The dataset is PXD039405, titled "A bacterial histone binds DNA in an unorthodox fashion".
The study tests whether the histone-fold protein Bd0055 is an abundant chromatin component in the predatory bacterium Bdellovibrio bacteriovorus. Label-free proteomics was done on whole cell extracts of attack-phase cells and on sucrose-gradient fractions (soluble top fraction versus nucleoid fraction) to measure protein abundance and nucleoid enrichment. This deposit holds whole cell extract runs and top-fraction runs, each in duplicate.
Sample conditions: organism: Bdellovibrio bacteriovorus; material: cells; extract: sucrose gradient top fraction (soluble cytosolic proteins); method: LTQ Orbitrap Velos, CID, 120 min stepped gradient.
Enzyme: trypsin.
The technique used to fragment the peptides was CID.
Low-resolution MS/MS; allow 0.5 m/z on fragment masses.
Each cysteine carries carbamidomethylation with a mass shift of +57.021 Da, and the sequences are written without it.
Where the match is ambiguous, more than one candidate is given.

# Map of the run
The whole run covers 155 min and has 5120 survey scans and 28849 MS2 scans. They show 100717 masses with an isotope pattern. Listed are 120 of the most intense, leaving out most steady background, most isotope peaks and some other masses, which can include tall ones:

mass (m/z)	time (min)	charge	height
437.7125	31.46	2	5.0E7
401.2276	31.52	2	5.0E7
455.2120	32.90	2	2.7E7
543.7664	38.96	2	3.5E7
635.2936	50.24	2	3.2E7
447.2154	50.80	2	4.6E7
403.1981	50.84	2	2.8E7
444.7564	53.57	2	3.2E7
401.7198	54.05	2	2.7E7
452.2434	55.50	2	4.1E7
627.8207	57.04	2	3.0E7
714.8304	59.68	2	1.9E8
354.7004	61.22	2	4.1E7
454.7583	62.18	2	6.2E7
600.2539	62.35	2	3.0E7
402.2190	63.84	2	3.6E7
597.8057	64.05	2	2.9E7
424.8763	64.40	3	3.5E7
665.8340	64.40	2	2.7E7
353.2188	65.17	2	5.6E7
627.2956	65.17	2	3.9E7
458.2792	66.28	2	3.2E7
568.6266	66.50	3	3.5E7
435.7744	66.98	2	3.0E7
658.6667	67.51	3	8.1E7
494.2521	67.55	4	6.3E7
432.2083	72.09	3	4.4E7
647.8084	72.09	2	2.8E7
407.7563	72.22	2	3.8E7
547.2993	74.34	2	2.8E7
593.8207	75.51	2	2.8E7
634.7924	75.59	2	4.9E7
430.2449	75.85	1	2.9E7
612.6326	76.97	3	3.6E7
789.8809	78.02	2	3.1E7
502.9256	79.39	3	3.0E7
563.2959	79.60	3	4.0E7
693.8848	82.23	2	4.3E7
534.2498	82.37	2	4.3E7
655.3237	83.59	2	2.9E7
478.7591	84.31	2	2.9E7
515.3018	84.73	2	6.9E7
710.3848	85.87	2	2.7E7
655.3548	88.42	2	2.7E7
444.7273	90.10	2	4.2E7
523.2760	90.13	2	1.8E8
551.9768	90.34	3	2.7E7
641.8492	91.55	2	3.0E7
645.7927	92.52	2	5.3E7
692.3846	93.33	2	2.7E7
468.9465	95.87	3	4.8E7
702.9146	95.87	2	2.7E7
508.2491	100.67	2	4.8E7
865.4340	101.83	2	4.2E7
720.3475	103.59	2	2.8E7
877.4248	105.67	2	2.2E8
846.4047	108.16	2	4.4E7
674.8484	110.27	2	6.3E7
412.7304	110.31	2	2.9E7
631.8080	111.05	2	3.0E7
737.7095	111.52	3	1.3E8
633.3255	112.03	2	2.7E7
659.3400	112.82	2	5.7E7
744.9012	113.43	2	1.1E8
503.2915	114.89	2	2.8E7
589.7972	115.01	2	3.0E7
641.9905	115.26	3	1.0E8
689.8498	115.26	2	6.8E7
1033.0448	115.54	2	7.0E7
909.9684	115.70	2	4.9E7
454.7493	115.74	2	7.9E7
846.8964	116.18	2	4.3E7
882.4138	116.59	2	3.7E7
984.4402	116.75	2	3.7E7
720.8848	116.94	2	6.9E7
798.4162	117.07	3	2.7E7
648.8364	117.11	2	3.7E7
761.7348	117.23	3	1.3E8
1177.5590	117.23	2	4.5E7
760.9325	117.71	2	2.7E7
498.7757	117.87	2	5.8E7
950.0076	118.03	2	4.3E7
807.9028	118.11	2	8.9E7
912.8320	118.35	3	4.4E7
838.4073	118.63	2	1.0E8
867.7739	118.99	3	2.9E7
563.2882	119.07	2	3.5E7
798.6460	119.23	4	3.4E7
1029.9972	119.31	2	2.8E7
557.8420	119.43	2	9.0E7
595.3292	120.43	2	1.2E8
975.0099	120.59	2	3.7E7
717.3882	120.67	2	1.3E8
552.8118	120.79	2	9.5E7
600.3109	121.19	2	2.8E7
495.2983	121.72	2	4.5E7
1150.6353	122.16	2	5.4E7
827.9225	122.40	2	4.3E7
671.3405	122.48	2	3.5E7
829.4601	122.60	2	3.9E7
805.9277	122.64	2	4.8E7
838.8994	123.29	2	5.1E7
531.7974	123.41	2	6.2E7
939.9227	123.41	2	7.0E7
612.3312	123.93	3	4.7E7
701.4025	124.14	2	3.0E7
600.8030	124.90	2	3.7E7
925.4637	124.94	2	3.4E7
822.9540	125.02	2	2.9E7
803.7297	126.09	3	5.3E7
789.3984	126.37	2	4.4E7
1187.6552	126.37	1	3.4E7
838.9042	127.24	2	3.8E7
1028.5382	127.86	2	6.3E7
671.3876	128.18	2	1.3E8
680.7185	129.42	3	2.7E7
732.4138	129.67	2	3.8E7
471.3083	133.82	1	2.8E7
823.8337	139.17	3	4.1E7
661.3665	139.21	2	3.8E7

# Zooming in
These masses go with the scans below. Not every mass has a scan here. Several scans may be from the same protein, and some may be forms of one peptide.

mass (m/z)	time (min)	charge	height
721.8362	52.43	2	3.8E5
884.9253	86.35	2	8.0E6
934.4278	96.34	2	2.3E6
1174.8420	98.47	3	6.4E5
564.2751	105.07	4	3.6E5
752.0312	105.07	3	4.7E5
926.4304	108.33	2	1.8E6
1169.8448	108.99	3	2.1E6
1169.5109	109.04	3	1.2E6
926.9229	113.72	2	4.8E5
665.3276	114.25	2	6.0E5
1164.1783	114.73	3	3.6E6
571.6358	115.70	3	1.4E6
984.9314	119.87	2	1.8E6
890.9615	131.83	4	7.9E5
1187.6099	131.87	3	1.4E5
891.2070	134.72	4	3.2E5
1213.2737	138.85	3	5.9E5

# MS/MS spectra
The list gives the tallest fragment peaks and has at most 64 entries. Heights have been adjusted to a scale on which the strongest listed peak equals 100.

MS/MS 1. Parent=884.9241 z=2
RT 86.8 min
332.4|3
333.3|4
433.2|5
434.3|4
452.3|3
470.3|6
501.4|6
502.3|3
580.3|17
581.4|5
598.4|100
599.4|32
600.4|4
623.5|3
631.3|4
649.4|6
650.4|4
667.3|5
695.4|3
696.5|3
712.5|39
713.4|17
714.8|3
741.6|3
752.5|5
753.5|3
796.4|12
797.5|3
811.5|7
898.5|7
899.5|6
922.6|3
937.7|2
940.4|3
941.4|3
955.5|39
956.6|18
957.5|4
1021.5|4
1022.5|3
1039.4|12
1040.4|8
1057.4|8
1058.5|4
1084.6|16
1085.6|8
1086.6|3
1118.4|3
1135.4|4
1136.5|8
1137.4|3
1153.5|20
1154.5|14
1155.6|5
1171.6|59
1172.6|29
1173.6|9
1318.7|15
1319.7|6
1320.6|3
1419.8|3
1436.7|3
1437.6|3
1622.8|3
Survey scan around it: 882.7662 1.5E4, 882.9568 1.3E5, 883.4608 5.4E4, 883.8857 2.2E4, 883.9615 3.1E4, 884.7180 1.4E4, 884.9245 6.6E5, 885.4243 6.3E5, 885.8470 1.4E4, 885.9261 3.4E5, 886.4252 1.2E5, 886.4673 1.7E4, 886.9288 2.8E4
Peak identities: 333.3 -> y3 +SVK | 501.4 -> y5 +PA | 598.4 -> y6 +P | 712.5 -> y7 +N | 811.5 -> y8 +V | 898.5 -> y9 +S | 955.5 -> y10 +G | 1084.6 -> y11 +E | 1318.7 -> y13 +FS | 1057.4 -> b10 | 1436.7 -> b14 | 1622.8 -> b16 +SV | 695.4 -> y7-NH3 | 937.7 -> y10-H2O | 433.2 -> b4-H2O | 667.3 -> b6-H2O | 796.4 -> b7-H2O | 940.4 -> b9-H2O | 1039.4 -> b10-H2O | 1153.5 -> b11-H2O | 580.3 -> y6-H2O or b5-H2O | 1171.6 -> y12 or b11 | 599.4 -> y6 isotope | 713.4 -> y7 isotope | 797.5 -> b7-H2O isotope | 956.6 -> y10 isotope | 1040.4 -> b10-H2O isotope | 1058.5 -> b10 isotope | 1085.6 -> y11 isotope | 1154.5 -> b11-H2O isotope | 1319.7 -> y13 isotope | 1437.6 -> b14 isotope
ID: YGTEFSEGSVNPPASVK
Est. probability: 0.99
Other contenders: none found
Source protein: Uncharacterized protein (Bd2403, Q6MKI7)

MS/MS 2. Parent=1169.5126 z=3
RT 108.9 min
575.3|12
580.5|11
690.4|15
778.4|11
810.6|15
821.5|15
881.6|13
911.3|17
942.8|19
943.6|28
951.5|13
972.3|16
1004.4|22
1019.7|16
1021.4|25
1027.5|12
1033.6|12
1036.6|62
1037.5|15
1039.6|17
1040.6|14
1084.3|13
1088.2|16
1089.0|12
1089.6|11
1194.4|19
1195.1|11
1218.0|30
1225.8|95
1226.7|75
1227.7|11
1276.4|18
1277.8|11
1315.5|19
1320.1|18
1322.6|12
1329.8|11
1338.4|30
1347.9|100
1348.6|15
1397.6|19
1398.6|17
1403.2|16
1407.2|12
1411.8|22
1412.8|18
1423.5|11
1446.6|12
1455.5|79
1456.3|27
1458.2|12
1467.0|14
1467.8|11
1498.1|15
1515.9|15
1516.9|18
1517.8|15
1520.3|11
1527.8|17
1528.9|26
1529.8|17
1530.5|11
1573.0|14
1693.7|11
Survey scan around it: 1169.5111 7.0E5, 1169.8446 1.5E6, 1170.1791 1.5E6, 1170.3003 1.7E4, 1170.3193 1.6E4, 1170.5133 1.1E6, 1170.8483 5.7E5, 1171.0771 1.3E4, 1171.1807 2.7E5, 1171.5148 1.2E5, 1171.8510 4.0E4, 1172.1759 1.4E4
Peak identities: 575.3 -> y5 | 690.4 -> y6 +D | 821.5 -> y7 +M | 1397.6 -> y12 | 942.8 -> y16 2+ | 1225.8 -> y22 2+ | 1411.8 -> y26 2+ | 1455.5 -> y27 2+ +S | 1528.9 -> y28 2+ +F | 1019.7 -> y28 3+ | 1084.3 -> b21 2+ | 1467.0 -> b27 2+ | 1573.0 -> b29 2+ +VI | 1322.6 -> y11-H2O | 1398.6 -> y12 isotope
ID: YGTEFSEGSVNPPASVKDDEGNEM[+15.9949]EMDVIESK
Est. probability: 0.80
Other contenders: YGTEFSEGSVNPPASVKDDEGNEMEM[+15.9949]DVIESK 0.05
Too few site-determining ions to place the modification firmly.
Source protein: Uncharacterized protein (Bd2403, Q6MKI7)

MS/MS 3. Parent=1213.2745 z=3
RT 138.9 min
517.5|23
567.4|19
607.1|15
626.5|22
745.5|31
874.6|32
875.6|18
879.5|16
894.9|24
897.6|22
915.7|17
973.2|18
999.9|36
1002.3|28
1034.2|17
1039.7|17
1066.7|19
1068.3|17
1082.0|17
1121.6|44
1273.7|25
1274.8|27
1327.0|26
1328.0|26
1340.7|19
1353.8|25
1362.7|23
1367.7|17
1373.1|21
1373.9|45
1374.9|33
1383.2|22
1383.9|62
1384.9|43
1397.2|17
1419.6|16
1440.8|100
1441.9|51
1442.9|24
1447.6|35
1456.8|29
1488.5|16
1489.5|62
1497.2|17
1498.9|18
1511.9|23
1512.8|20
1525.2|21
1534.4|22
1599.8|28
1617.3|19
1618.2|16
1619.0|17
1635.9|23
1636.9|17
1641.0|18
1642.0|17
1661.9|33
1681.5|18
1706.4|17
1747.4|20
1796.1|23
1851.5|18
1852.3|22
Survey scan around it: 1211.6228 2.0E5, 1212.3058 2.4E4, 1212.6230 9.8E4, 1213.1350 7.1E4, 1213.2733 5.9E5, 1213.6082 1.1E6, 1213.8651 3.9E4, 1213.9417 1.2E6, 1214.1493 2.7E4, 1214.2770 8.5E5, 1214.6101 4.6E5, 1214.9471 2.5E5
Peak identities: 517.5 -> y5 | 745.5 -> y7 +VE | 874.6 -> y8 +E | 607.1 -> y11 2+ +PQI | 1383.9 -> y13 +GN | 1440.8 -> y14 +G | 1641.0 -> y16 +SL | 894.9 -> y17 2+ +F | 1002.3 -> y19 2+ +SQ | 915.7 -> b9 | 1274.8 -> b12 +DED | 1635.9 -> b15 +VDF | 999.9 -> b18 2+ +SQF | 1447.6 -> b27 2+ | 1066.7 -> y20-H2O 2+ | 626.5 -> b6-H2O | 897.6 -> b9-H2O | 1034.2 -> b19-H2O 2+ | 1373.9 -> b26-H2O 2+ or b13 | 875.6 -> y8 isotope | 1384.9 -> y13 isotope | 1441.9 -> y14 isotope | 1636.9 -> b15 isotope | 1642.0 -> y16 isotope
ID: LTVQMAGTIDEDVDFSQFSLGGNPQIEVELSGLK
Est. probability: 0.90
Other contenders: none found
Source protein: Uncharacterized protein (Bd2403, Q6MKI7)

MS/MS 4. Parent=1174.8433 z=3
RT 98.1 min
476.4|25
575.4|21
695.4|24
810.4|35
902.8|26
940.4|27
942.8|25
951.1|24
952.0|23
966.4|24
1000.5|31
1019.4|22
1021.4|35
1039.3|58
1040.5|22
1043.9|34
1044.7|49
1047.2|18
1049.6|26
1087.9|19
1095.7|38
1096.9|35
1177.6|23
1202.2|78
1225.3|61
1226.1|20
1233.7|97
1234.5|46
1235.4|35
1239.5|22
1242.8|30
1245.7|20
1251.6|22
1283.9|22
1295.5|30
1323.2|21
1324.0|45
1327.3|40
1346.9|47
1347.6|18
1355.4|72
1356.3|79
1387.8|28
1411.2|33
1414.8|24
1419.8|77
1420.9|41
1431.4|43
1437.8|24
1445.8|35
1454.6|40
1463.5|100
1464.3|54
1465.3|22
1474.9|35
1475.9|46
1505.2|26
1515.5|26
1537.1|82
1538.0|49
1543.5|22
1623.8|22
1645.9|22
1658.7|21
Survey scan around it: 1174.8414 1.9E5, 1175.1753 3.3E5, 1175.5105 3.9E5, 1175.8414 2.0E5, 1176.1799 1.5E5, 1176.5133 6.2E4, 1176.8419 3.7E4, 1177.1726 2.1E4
Peak identities: 476.4 -> y4 | 575.4 -> y5 +V | 966.4 -> y8 +EM[+15.9949]D | 1242.8 -> y10 +EM[+15.9949] | 1356.3 -> y11 +N | 951.1 -> y16 2+ | 1000.5 -> y17 2+ +V | 1043.9 -> y18 2+ +S | 1233.7 -> y22 2+ | 1355.4 -> y25 2+ +GSV | 1419.8 -> y26 2+ +E | 1463.5 -> y27 2+ +S | 1537.1 -> y28 2+ +F | 1474.9 -> b27 2+ | 940.4 -> b9-H2O | 1251.6 -> b12-NH3 | 1347.6 -> b13-H2O
ID: YGTEFSEGSVNPPASVKDDEGNEM[+15.9949]EM[+15.9949]DVIESK
Est. probability: 0.90
Other contenders: none found
Source protein: Uncharacterized protein (Bd2403, Q6MKI7)

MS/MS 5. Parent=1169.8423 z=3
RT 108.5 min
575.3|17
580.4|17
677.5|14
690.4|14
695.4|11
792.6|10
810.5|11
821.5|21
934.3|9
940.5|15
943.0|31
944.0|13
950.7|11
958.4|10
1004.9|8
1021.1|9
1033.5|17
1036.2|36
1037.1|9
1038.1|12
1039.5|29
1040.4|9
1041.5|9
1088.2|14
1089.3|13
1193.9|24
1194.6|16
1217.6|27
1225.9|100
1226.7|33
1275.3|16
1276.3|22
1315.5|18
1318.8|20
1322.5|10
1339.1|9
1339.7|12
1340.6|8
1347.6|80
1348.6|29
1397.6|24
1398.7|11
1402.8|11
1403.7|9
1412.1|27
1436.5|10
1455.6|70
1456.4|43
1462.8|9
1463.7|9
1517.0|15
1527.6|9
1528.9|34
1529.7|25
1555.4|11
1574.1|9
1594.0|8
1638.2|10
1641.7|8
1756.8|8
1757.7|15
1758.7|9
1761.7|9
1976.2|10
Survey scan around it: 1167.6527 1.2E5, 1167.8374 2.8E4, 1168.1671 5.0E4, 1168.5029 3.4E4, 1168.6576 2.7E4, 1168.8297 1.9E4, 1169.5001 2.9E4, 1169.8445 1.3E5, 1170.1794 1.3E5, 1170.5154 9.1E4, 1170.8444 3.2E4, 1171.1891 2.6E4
Peak identities: 575.3 -> y5 | 690.4 -> y6 +D | 821.5 -> y7 +M | 1226.7 -> y10 +EM[+15.9949]E | 1397.6 -> y12 +GN | 1225.9 -> y22 2+ | 1347.6 -> y25 2+ +GSV | 1412.1 -> y26 2+ +E | 1455.6 -> y27 2+ +S | 1528.9 -> y28 2+ +F | 1594.0 -> y29 2+ +E | 958.4 -> b9 | 1517.0 -> b28 2+ | 1638.2 -> b30 2+ +IE | 1322.5 -> y11-H2O | 940.5 -> b9-H2O | 1039.5 -> b10-H2O | 1040.4 -> b10-H2O isotope | 1398.7 -> y12 isotope
ID: YGTEFSEGSVTPPASVKDEEGNEM[+15.9949]EMDVIESK
Est. probability: 0.60
Other contenders: YGTEFSEGSVNPPASVKDDEGNEM[+15.9949]EMDVIESK as its M+1 isotope 0.25
The evidence is split between these peptides.
Source protein: a variant or close relative of Uncharacterized protein (Bd2403, Q6MKI7), if the peptide is right

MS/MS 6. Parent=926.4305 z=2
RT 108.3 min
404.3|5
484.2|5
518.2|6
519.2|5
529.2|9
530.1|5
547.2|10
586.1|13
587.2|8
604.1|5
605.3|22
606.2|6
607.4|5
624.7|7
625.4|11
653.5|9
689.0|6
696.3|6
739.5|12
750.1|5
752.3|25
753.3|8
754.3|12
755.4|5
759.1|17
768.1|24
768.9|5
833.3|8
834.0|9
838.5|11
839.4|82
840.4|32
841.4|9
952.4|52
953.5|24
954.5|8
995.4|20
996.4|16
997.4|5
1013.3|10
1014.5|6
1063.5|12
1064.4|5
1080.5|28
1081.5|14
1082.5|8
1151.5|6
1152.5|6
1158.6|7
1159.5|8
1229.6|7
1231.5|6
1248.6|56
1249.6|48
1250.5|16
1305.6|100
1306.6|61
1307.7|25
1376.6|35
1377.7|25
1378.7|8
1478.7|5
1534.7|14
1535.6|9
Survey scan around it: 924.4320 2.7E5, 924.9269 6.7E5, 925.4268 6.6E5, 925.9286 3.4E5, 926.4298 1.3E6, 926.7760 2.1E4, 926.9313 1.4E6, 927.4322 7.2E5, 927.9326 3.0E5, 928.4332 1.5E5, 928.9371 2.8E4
Peak identities: 404.3 -> y3 +CPK | 518.2 -> y4 +N | 605.3 -> y5 +S | 752.3 -> y6 +F | 839.4 -> y7 +S | 952.4 -> y8 +I | 1080.5 -> y9 +Q | 1151.5 -> y10 +A | 1248.6 -> y11 +P | 624.7 -> y11 2+ | 1305.6 -> y12 +G | 653.5 -> y12 2+ | 1376.6 -> y13 +A | 689.0 -> y13 2+ | 739.5 -> y14 2+ +T | 1534.7 -> y15 +G | 768.1 -> y15 2+ | 833.3 -> y16 2+ +M | 547.2 -> b5 | 604.1 -> b6 +G | 1063.5 -> y9-NH3 | 1231.5 -> y11-NH3 | 759.1 -> y15-H2O 2+ | 529.2 -> b5-H2O | 586.1 -> b6-H2O | 754.3 -> b8-H2O | 995.4 -> b10-H2O | 1229.6 -> b12-H2O | 606.2 -> y5 isotope | 753.3 -> y6 isotope | 840.4 -> y7 isotope | 953.5 -> y8 isotope | 1064.4 -> y9-NH3 isotope | 1081.5 -> y9 isotope | 1249.6 -> y11 isotope | 1306.6 -> y12 isotope | 1377.7 -> y13 isotope | 1535.6 -> y15 isotope
ID: WMGTAGPAQISFSNCPK
Est. probability: 0.99
Other contenders: none found
Source protein: Uncharacterized protein (Bd2403, Q6MKI7)

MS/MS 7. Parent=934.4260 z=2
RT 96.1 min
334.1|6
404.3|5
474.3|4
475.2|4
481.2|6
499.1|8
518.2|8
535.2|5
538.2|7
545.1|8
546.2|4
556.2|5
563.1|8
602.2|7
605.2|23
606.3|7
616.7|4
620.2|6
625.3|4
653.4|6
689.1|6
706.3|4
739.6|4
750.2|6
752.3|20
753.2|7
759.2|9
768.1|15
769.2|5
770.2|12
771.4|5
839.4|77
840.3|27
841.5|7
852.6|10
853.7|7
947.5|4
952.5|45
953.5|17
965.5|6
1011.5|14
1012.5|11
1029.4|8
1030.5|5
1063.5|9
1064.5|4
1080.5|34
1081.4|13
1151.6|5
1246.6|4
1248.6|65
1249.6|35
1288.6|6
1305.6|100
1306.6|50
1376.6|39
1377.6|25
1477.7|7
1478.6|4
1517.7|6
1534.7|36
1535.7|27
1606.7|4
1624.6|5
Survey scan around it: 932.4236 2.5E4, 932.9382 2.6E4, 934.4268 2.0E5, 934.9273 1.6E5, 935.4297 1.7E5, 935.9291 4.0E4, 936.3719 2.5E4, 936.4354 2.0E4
Compared with scan 6, the neutral mass is about 15.99 Da heavier. Shared peaks include that scan's y10, y11, y12, y12 2+, y13, y14 2+, y15 and y15 2+. Shifted by that mass: scan 6's b5 to 563.1, b6 to 620.2.
Peak identities: 404.3 -> y3 +CPK | 518.2 -> y4 +N | 605.2 -> y5 +S | 752.3 -> y6 +F | 839.4 -> y7 +S | 952.5 -> y8 +I | 1080.5 -> y9 +Q | 1151.6 -> y10 +A | 1248.6 -> y11 +P | 1305.6 -> y12 +G | 653.4 -> y12 2+ | 1376.6 -> y13 +A | 1477.7 -> y14 +T | 739.6 -> y14 2+ | 1534.7 -> y15 +G | 768.1 -> y15 2+ | 334.1 -> b2 +WM[+15.9949] | 563.1 -> b5 +GTA | 620.2 -> b6 +G | 1029.4 -> b10 | 1624.6 -> b15 | 1063.5 -> y9-NH3 | 1288.6 -> y12-NH3 | 1517.7 -> y15-NH3 | 474.3 -> b4-H2O | 545.1 -> b5-H2O | 602.2 -> b6-H2O | 770.2 -> b8-H2O | 1011.5 -> b10-H2O | 1246.6 -> b12-NH3 | 1606.7 -> b15-H2O | 535.2 -> a5 | 606.3 -> y5 isotope | 753.2 -> y6 isotope | 771.4 -> b8-H2O isotope | 840.3 -> y7 isotope | 953.5 -> y8 isotope | 1030.5 -> b10 isotope | 1064.5 -> y9-NH3 isotope | 1081.4 -> y9 isotope | 1249.6 -> y11 isotope | 1306.6 -> y12 isotope | 1377.6 -> y13 isotope | 1478.6 -> y14 isotope | 1535.7 -> y15 isotope
ID: WM[+15.9949]GTAGPAQISFSNCPK
Est. probability: 0.99
Other contenders: none found
Source protein: Uncharacterized protein (Bd2403, Q6MKI7)

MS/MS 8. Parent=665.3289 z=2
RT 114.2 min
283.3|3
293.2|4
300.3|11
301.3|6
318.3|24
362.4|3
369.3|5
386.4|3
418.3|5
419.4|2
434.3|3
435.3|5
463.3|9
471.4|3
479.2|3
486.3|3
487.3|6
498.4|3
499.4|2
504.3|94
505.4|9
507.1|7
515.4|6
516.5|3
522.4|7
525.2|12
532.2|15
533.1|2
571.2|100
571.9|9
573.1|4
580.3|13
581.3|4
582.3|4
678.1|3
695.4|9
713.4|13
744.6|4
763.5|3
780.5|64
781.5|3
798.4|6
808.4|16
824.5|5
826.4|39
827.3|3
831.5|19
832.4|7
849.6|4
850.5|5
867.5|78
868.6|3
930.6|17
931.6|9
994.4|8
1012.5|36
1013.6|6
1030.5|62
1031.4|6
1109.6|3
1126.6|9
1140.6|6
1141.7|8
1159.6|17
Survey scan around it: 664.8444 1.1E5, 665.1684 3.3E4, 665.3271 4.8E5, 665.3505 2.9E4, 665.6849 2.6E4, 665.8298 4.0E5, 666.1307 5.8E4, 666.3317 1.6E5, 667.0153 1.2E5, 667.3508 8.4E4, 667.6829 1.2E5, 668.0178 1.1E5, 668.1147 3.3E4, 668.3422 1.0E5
Peak identities: 318.3 -> y3 +NGK | 504.3 -> y4 +W | 780.5 -> y6 +YL | 867.5 -> y7 +S | 434.3 -> y7 2+ | 1030.5 -> y8 +Y | 1159.6 -> y9 +E | 580.3 -> y9 2+ | 463.3 -> b4 | 713.4 -> b6 +SY | 826.4 -> b7 +L | 1012.5 -> b8 +W | 1126.6 -> b9 +N | 486.3 -> y4-H2O | 487.3 -> y4-NH3 | 763.5 -> y6-NH3 | 849.6 -> y7-H2O | 850.5 -> y7-NH3 | 1141.7 -> y9-H2O | 695.4 -> b6-H2O | 808.4 -> b7-H2O | 1109.6 -> b9-NH3 | 435.3 -> a4 | 300.3 -> b3 or y3-H2O | 505.4 -> y4 isotope | 781.5 -> y6 isotope | 827.3 -> b7 isotope | 868.6 -> y7 isotope | 1031.4 -> y8 isotope
ID: GLEYSYLWNGK
Est. probability: 0.99
Other contenders: none found
Source protein: ABC transporter, ATP-binding protein (lolD2, Q6MIJ0)

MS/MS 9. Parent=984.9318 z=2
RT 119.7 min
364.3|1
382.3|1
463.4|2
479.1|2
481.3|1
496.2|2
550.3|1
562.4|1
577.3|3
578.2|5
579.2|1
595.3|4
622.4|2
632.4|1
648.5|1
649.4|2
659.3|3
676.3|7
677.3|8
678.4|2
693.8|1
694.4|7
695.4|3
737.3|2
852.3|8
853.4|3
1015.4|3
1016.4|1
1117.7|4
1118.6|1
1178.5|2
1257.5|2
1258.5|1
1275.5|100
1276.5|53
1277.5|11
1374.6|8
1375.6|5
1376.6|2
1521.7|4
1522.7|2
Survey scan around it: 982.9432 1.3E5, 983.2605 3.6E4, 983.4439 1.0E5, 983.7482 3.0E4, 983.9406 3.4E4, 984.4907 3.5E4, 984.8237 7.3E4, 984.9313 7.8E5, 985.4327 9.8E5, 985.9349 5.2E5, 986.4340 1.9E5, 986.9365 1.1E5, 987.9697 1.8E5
Peak identities: 737.3 -> y7 | 852.3 -> y8 +N[+0.9840] | 1015.4 -> y9 +Y | 1178.5 -> y10 +Y | 1275.5 -> y11 +P | 1374.6 -> y12 +V | 595.3 -> b5 | 694.4 -> b6 +V | 1117.7 -> b9 +PYY | 1257.5 -> y11-H2O | 577.3 -> b5-H2O | 578.2 -> b5-NH3 | 676.3 -> b6-H2O | 677.3 -> b6-NH3 | 579.2 -> b5-NH3 isotope | 678.4 -> b6-NH3 isotope | 695.4 -> b6 isotope | 853.4 -> y8 isotope | 1016.4 -> y9 isotope | 1118.6 -> b9 isotope | 1276.5 -> y11 isotope | 1375.6 -> y12 isotope
ID: VNSFFVPYYN[+0.9840]DDSGSEK
Est. probability: 0.98
Other contenders: none found
Source protein: Uncharacterized protein (Bd2403, Q6MKI7)

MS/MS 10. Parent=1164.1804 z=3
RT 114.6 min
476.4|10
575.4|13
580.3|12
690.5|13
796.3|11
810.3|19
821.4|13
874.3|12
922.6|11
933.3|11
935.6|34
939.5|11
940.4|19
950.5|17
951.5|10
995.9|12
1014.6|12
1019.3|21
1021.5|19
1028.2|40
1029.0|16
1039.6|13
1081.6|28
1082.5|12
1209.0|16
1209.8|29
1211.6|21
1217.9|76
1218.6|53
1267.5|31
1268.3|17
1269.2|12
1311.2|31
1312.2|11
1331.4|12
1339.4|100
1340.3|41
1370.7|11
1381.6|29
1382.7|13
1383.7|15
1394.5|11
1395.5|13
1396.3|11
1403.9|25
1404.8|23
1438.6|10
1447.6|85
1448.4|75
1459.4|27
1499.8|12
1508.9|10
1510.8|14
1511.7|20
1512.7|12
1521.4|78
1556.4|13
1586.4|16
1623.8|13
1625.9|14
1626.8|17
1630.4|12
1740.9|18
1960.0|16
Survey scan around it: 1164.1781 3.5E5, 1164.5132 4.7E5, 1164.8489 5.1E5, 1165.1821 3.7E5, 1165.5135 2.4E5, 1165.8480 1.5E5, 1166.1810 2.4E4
Relative to scan 4, the neutral mass is about 31.99 Da lighter. The peaks in common include that scan's y4 and y5. Moved by the same mass, divided by the ion's charge: that scan's y18 2+ to 1028.2, y22 2+ to 1217.9, y25 2+ to 1339.4, y26 2+ to 1403.9, y27 2+ to 1447.6.
Peak identities: 476.4 -> y4 | 575.4 -> y5 +V | 690.5 -> y6 +D | 821.4 -> y7 +M | 950.5 -> y8 +E | 1081.6 -> y9 +M | 1381.6 -> y12 +GNE | 1510.8 -> y13 +E | 1625.9 -> y14 +D | 1740.9 -> y15 +D | 1028.2 -> y18 2+ +SVK | 1217.9 -> y22 2+ | 1267.5 -> y23 2+ +V | 874.3 -> y24 3+ +S | 1339.4 -> y25 2+ +G | 1403.9 -> y26 2+ +E | 1447.6 -> y27 2+ +S | 1014.6 -> y28 3+ +F | 1626.8 -> y30-H2O 2+ | 580.3 -> b5-H2O | 796.3 -> b7-H2O | 940.4 -> b9-H2O | 1039.6 -> b10-H2O | 951.5 -> y8 isotope | 1082.5 -> y9 isotope | 1382.7 -> y12 isotope
ID: YGTEFSEGSVNPPASVKDDEGNEMEMDVIESK
Est. probability: 0.98
Other contenders: none found
Source protein: Uncharacterized protein (Bd2403, Q6MKI7)

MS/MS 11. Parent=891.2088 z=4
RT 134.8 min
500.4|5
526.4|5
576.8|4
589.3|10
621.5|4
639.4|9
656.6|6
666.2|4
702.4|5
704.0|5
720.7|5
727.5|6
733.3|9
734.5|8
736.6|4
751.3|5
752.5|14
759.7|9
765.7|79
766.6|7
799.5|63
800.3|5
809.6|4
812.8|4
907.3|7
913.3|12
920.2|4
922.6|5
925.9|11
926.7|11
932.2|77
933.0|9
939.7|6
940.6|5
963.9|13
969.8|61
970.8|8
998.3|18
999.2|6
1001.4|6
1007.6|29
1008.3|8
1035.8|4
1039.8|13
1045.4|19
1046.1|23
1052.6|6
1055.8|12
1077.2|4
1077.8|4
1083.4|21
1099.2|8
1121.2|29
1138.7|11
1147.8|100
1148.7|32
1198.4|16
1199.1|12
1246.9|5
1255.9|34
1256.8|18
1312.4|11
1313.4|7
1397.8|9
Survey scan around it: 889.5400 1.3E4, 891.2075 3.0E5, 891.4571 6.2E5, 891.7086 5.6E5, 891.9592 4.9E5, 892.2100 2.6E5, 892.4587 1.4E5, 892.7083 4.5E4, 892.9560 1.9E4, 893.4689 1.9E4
Peak identities: 589.3 -> y5 | 702.4 -> y6 +L | 998.3 -> y18 2+ | 1055.8 -> y19 2+ +N[+0.9840] | 1099.2 -> y20 2+ +S | 733.3 -> y20 3+ | 1147.8 -> y21 2+ +P | 765.7 -> y21 3+ | 1198.4 -> y22 2+ +T | 799.5 -> y22 3+ | 1255.9 -> y23 2+ +D | 932.2 -> y26 3+ +GLI | 1045.4 -> y29 3+ +NLL | 656.6 -> b6 | 939.7 -> b9 +LGL | 1052.6 -> b10 +I | 1138.7 -> y21-H2O 2+ | 526.4 -> b5-NH3 | 639.4 -> b6-NH3 | 752.5 -> b7-NH3 | 969.8 -> y17 2+ or y27 3+
ID: TTLLNLLGLIDTPSN[+0.9840]GHLEFAGEDVTHLPESEK
Est. probability: 0.65
Other contenders: none found
Source protein: ABC transporter, ATP-binding protein (lolD2, Q6MIJ0), if the peptide is right

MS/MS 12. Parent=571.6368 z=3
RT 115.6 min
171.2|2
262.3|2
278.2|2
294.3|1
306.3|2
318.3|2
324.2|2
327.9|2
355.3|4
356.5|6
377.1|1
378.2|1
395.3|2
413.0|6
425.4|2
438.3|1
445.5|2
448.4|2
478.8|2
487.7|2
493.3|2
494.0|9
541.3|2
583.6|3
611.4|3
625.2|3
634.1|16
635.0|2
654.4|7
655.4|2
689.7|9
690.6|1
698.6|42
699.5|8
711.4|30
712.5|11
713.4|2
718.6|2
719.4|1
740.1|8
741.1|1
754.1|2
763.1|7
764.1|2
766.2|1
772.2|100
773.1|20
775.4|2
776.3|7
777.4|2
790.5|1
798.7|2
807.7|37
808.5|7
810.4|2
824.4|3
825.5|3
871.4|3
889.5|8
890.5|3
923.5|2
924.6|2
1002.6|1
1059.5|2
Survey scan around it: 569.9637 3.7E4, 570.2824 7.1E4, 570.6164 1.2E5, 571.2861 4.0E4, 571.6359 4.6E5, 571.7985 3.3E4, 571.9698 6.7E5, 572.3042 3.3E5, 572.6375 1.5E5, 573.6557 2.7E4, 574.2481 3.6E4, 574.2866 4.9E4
Peak identities: 355.3 -> y3 +HAK | 654.4 -> y6 +LAD | 711.4 -> y7 +G | 824.4 -> y8 +L | 413.0 -> y8 2+ | 583.6 -> y11 2+ +LDL | 634.1 -> y12 2+ +T | 698.6 -> y13 2+ +E | 772.2 -> y14 2+ +M[+15.9949] | 807.7 -> y15 2+ +A | 776.3 -> b7 | 889.5 -> b8 +L | 1002.6 -> b9 +L | 689.7 -> y13-H2O 2+ | 655.4 -> y6 isotope | 712.5 -> y7 isotope | 777.4 -> b7 isotope | 890.5 -> b8 isotope
ID: VAM[+15.9949]ETLDLLGLADHAK
Est. probability: 0.99
Other contenders: none found
Source protein: ABC transporter, ATP-binding protein (lolD2, Q6MIJ0)

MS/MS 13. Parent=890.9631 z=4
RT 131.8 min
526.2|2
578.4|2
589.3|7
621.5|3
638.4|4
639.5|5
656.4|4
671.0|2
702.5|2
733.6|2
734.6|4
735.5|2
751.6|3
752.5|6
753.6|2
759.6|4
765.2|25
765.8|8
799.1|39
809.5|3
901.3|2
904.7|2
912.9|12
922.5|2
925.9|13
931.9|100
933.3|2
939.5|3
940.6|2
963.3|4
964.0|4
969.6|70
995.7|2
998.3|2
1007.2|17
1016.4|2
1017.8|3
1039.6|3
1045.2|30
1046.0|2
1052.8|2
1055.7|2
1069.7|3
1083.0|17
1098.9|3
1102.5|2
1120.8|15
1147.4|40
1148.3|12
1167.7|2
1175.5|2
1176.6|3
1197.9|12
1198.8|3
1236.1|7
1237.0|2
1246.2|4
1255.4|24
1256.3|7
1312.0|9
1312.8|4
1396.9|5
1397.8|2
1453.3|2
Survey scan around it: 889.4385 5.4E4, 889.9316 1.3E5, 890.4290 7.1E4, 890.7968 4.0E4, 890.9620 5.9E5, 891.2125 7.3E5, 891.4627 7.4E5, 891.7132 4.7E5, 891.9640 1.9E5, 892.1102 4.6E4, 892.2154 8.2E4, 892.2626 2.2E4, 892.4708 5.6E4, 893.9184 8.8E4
Peak identities: 589.3 -> y5 | 702.5 -> y6 +L | 1039.6 -> y9 +VTH | 969.6 -> y17 2+ | 1147.4 -> y21 2+ | 765.2 -> y21 3+ | 1197.9 -> y22 2+ +T | 799.1 -> y22 3+ | 1255.4 -> y23 2+ +D | 1312.0 -> y24 2+ +I | 912.9 -> y25 3+ +L | 1396.9 -> y26 2+ +G | 931.9 -> y26 3+ | 1453.3 -> y27 2+ +L | 1007.2 -> y28 3+ +L | 1045.2 -> y29 3+ +N | 1083.0 -> y30 3+ +L | 656.4 -> b6 | 939.5 -> b9 +LGL | 1052.8 -> b10 +I | 1167.7 -> b11 +D | 526.2 -> b5-NH3 | 638.4 -> b6-H2O | 752.5 -> b7-NH3 | 809.5 -> b8-NH3 | 925.9 -> y26-H2O 3+ or y26-NH3 3+ | 753.6 -> b7-NH3 isotope
ID: TTLLNLLGLIDTPSNGHLEFAGEDVTHLPESEK
Est. probability: 0.99
Other contenders: none found
Source protein: ABC transporter, ATP-binding protein (lolD2, Q6MIJ0)

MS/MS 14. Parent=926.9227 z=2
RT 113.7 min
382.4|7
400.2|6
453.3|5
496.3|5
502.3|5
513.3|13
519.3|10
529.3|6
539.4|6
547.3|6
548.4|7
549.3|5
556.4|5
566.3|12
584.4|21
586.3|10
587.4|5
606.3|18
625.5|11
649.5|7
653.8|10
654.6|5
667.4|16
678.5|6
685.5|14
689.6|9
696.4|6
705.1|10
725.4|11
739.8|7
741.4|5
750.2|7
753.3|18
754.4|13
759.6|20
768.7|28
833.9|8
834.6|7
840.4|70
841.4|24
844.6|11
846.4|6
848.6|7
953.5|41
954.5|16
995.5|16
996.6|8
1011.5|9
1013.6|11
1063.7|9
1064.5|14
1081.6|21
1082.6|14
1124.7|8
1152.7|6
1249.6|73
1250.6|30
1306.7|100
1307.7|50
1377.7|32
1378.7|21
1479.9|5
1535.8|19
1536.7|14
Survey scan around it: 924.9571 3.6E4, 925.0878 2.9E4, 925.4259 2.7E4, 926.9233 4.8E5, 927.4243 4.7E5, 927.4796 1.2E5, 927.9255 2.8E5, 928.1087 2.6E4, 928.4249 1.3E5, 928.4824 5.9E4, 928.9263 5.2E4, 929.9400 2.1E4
Peak identities: 519.3 -> y4 | 606.3 -> y5 +S | 753.3 -> y6 +F | 840.4 -> y7 +S | 953.5 -> y8 +I | 1081.6 -> y9 +Q | 1152.7 -> y10 +A | 1249.6 -> y11 +P | 625.5 -> y11 2+ | 1306.7 -> y12 +G | 653.8 -> y12 2+ | 1377.7 -> y13 +A | 689.6 -> y13 2+ | 1535.8 -> y15 +GT | 768.7 -> y15 2+ | 833.9 -> y16 2+ +M | 547.3 -> b5 | 1013.6 -> b10 | 502.3 -> y4-NH3 | 1064.5 -> y9-NH3 | 759.6 -> y15-H2O 2+ | 529.3 -> b5-H2O | 586.3 -> b6-H2O | 995.5 -> b10-H2O | 587.4 -> b6-H2O isotope | 841.4 -> y7 isotope | 954.5 -> y8 isotope | 996.6 -> b10-H2O isotope | 1082.6 -> y9 isotope | 1250.6 -> y11 isotope | 1307.7 -> y12 isotope | 1378.7 -> y13 isotope | 1536.7 -> y15 isotope
ID: WMGTAGPAQISFSN[+0.9840]CPK
Est. probability: 0.98
Other contenders: none found
Source protein: Uncharacterized protein (Bd2403, Q6MKI7)

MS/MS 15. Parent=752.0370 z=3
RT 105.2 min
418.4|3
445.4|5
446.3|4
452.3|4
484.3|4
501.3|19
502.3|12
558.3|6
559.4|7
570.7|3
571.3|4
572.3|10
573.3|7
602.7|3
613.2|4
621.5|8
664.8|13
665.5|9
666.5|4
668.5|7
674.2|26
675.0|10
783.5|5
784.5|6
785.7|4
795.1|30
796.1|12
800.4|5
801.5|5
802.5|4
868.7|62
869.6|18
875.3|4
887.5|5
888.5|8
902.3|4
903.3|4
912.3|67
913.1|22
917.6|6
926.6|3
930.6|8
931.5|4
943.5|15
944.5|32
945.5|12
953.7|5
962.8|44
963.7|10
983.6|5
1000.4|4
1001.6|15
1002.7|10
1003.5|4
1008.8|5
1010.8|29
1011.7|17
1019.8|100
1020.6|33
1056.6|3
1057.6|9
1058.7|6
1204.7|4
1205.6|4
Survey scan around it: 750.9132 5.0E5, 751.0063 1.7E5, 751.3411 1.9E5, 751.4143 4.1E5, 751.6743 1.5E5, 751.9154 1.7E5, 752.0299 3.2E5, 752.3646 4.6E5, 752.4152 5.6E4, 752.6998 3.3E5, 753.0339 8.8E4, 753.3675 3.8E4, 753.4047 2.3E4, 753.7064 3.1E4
Peak identities: 452.3 -> y4 | 888.5 -> y8 | 621.5 -> y11 2+ +THD | 664.8 -> y12 2+ +S | 795.1 -> y14 2+ +IF | 868.7 -> y15 2+ +F | 912.3 -> y16 2+ +S | 962.8 -> y17 2+ +T | 1019.8 -> y18 2+ +N | 926.6 -> b8 | 783.5 -> y7-H2O | 501.3 -> b5-H2O
ID: SENTSFIFSTHDSHLVSFAK
Est. probability: 0.90
Other contenders: none found
Source protein: ABC transporter, ATP-binding protein (lolD2, Q6MIJ0)

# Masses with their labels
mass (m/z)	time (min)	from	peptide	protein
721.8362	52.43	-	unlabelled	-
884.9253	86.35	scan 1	YGTEFSEGSVNPPASVK	Uncharacterized protein (Q6MKI7)
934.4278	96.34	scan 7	WM[+15.9949]GTAGPAQISFSNCPK	Uncharacterized protein (Q6MKI7)
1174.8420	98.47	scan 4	YGTEFSEGSVNPPASVKDDEGNEM[+15.9949]EM[+15.9949]DVIESK	Uncharacterized protein (Q6MKI7)
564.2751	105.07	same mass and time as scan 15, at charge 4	SENTSFIFSTHDSHLVSFAK	lolD2
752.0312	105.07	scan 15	SENTSFIFSTHDSHLVSFAK	lolD2
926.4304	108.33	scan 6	WMGTAGPAQISFSNCPK	Uncharacterized protein (Q6MKI7)
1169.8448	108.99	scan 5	YGTEFSEGSVTPPASVKDEEGNEM[+15.9949]EMDVIESK (uncertain)	a variant or close relative of Uncharacterized protein (Q6MKI7), if the peptide is right
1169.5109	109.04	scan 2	YGTEFSEGSVNPPASVKDDEGNEM[+15.9949]EMDVIESK (site uncertain)	Uncharacterized protein (Q6MKI7)
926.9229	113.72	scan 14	WMGTAGPAQISFSN[+0.9840]CPK	Uncharacterized protein (Q6MKI7)
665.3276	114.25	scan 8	GLEYSYLWNGK	lolD2
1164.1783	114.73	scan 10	YGTEFSEGSVNPPASVKDDEGNEMEMDVIESK	Uncharacterized protein (Q6MKI7)
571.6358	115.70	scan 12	VAM[+15.9949]ETLDLLGLADHAK	lolD2
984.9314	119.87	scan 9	VNSFFVPYYN[+0.9840]DDSGSEK	Uncharacterized protein (Q6MKI7)
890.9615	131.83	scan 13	TTLLNLLGLIDTPSNGHLEFAGEDVTHLPESEK	lolD2
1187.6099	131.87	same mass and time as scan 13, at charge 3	TTLLNLLGLIDTPSNGHLEFAGEDVTHLPESEK	lolD2
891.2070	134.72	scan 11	TTLLNLLGLIDTPSN[+0.9840]GHLEFAGEDVTHLPESEK (uncertain)	lolD2, if the peptide is right
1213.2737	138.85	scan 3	LTVQMAGTIDEDVDFSQFSLGGNPQIEVELSGLK	Uncharacterized protein (Q6MKI7)

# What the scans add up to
- Scans 1, 2, 3, 4, 6, 7, 9, 10 and 14: 5 peptides of Uncharacterized protein (Bd2403, Q6MKI7). These scans cover residues 22-55, 68-84, 103-119 and 125-156 of its 163 residues. Scan 5 may belong here too.
- Scans 8, 12, 13 and 15: 4 peptides of ABC transporter, ATP-binding protein (lolD2, Q6MIJ0). These scans cover residues 9-19, 48-80, 124-139 and 193-212 of its 231 residues. Scan 11 may belong here too.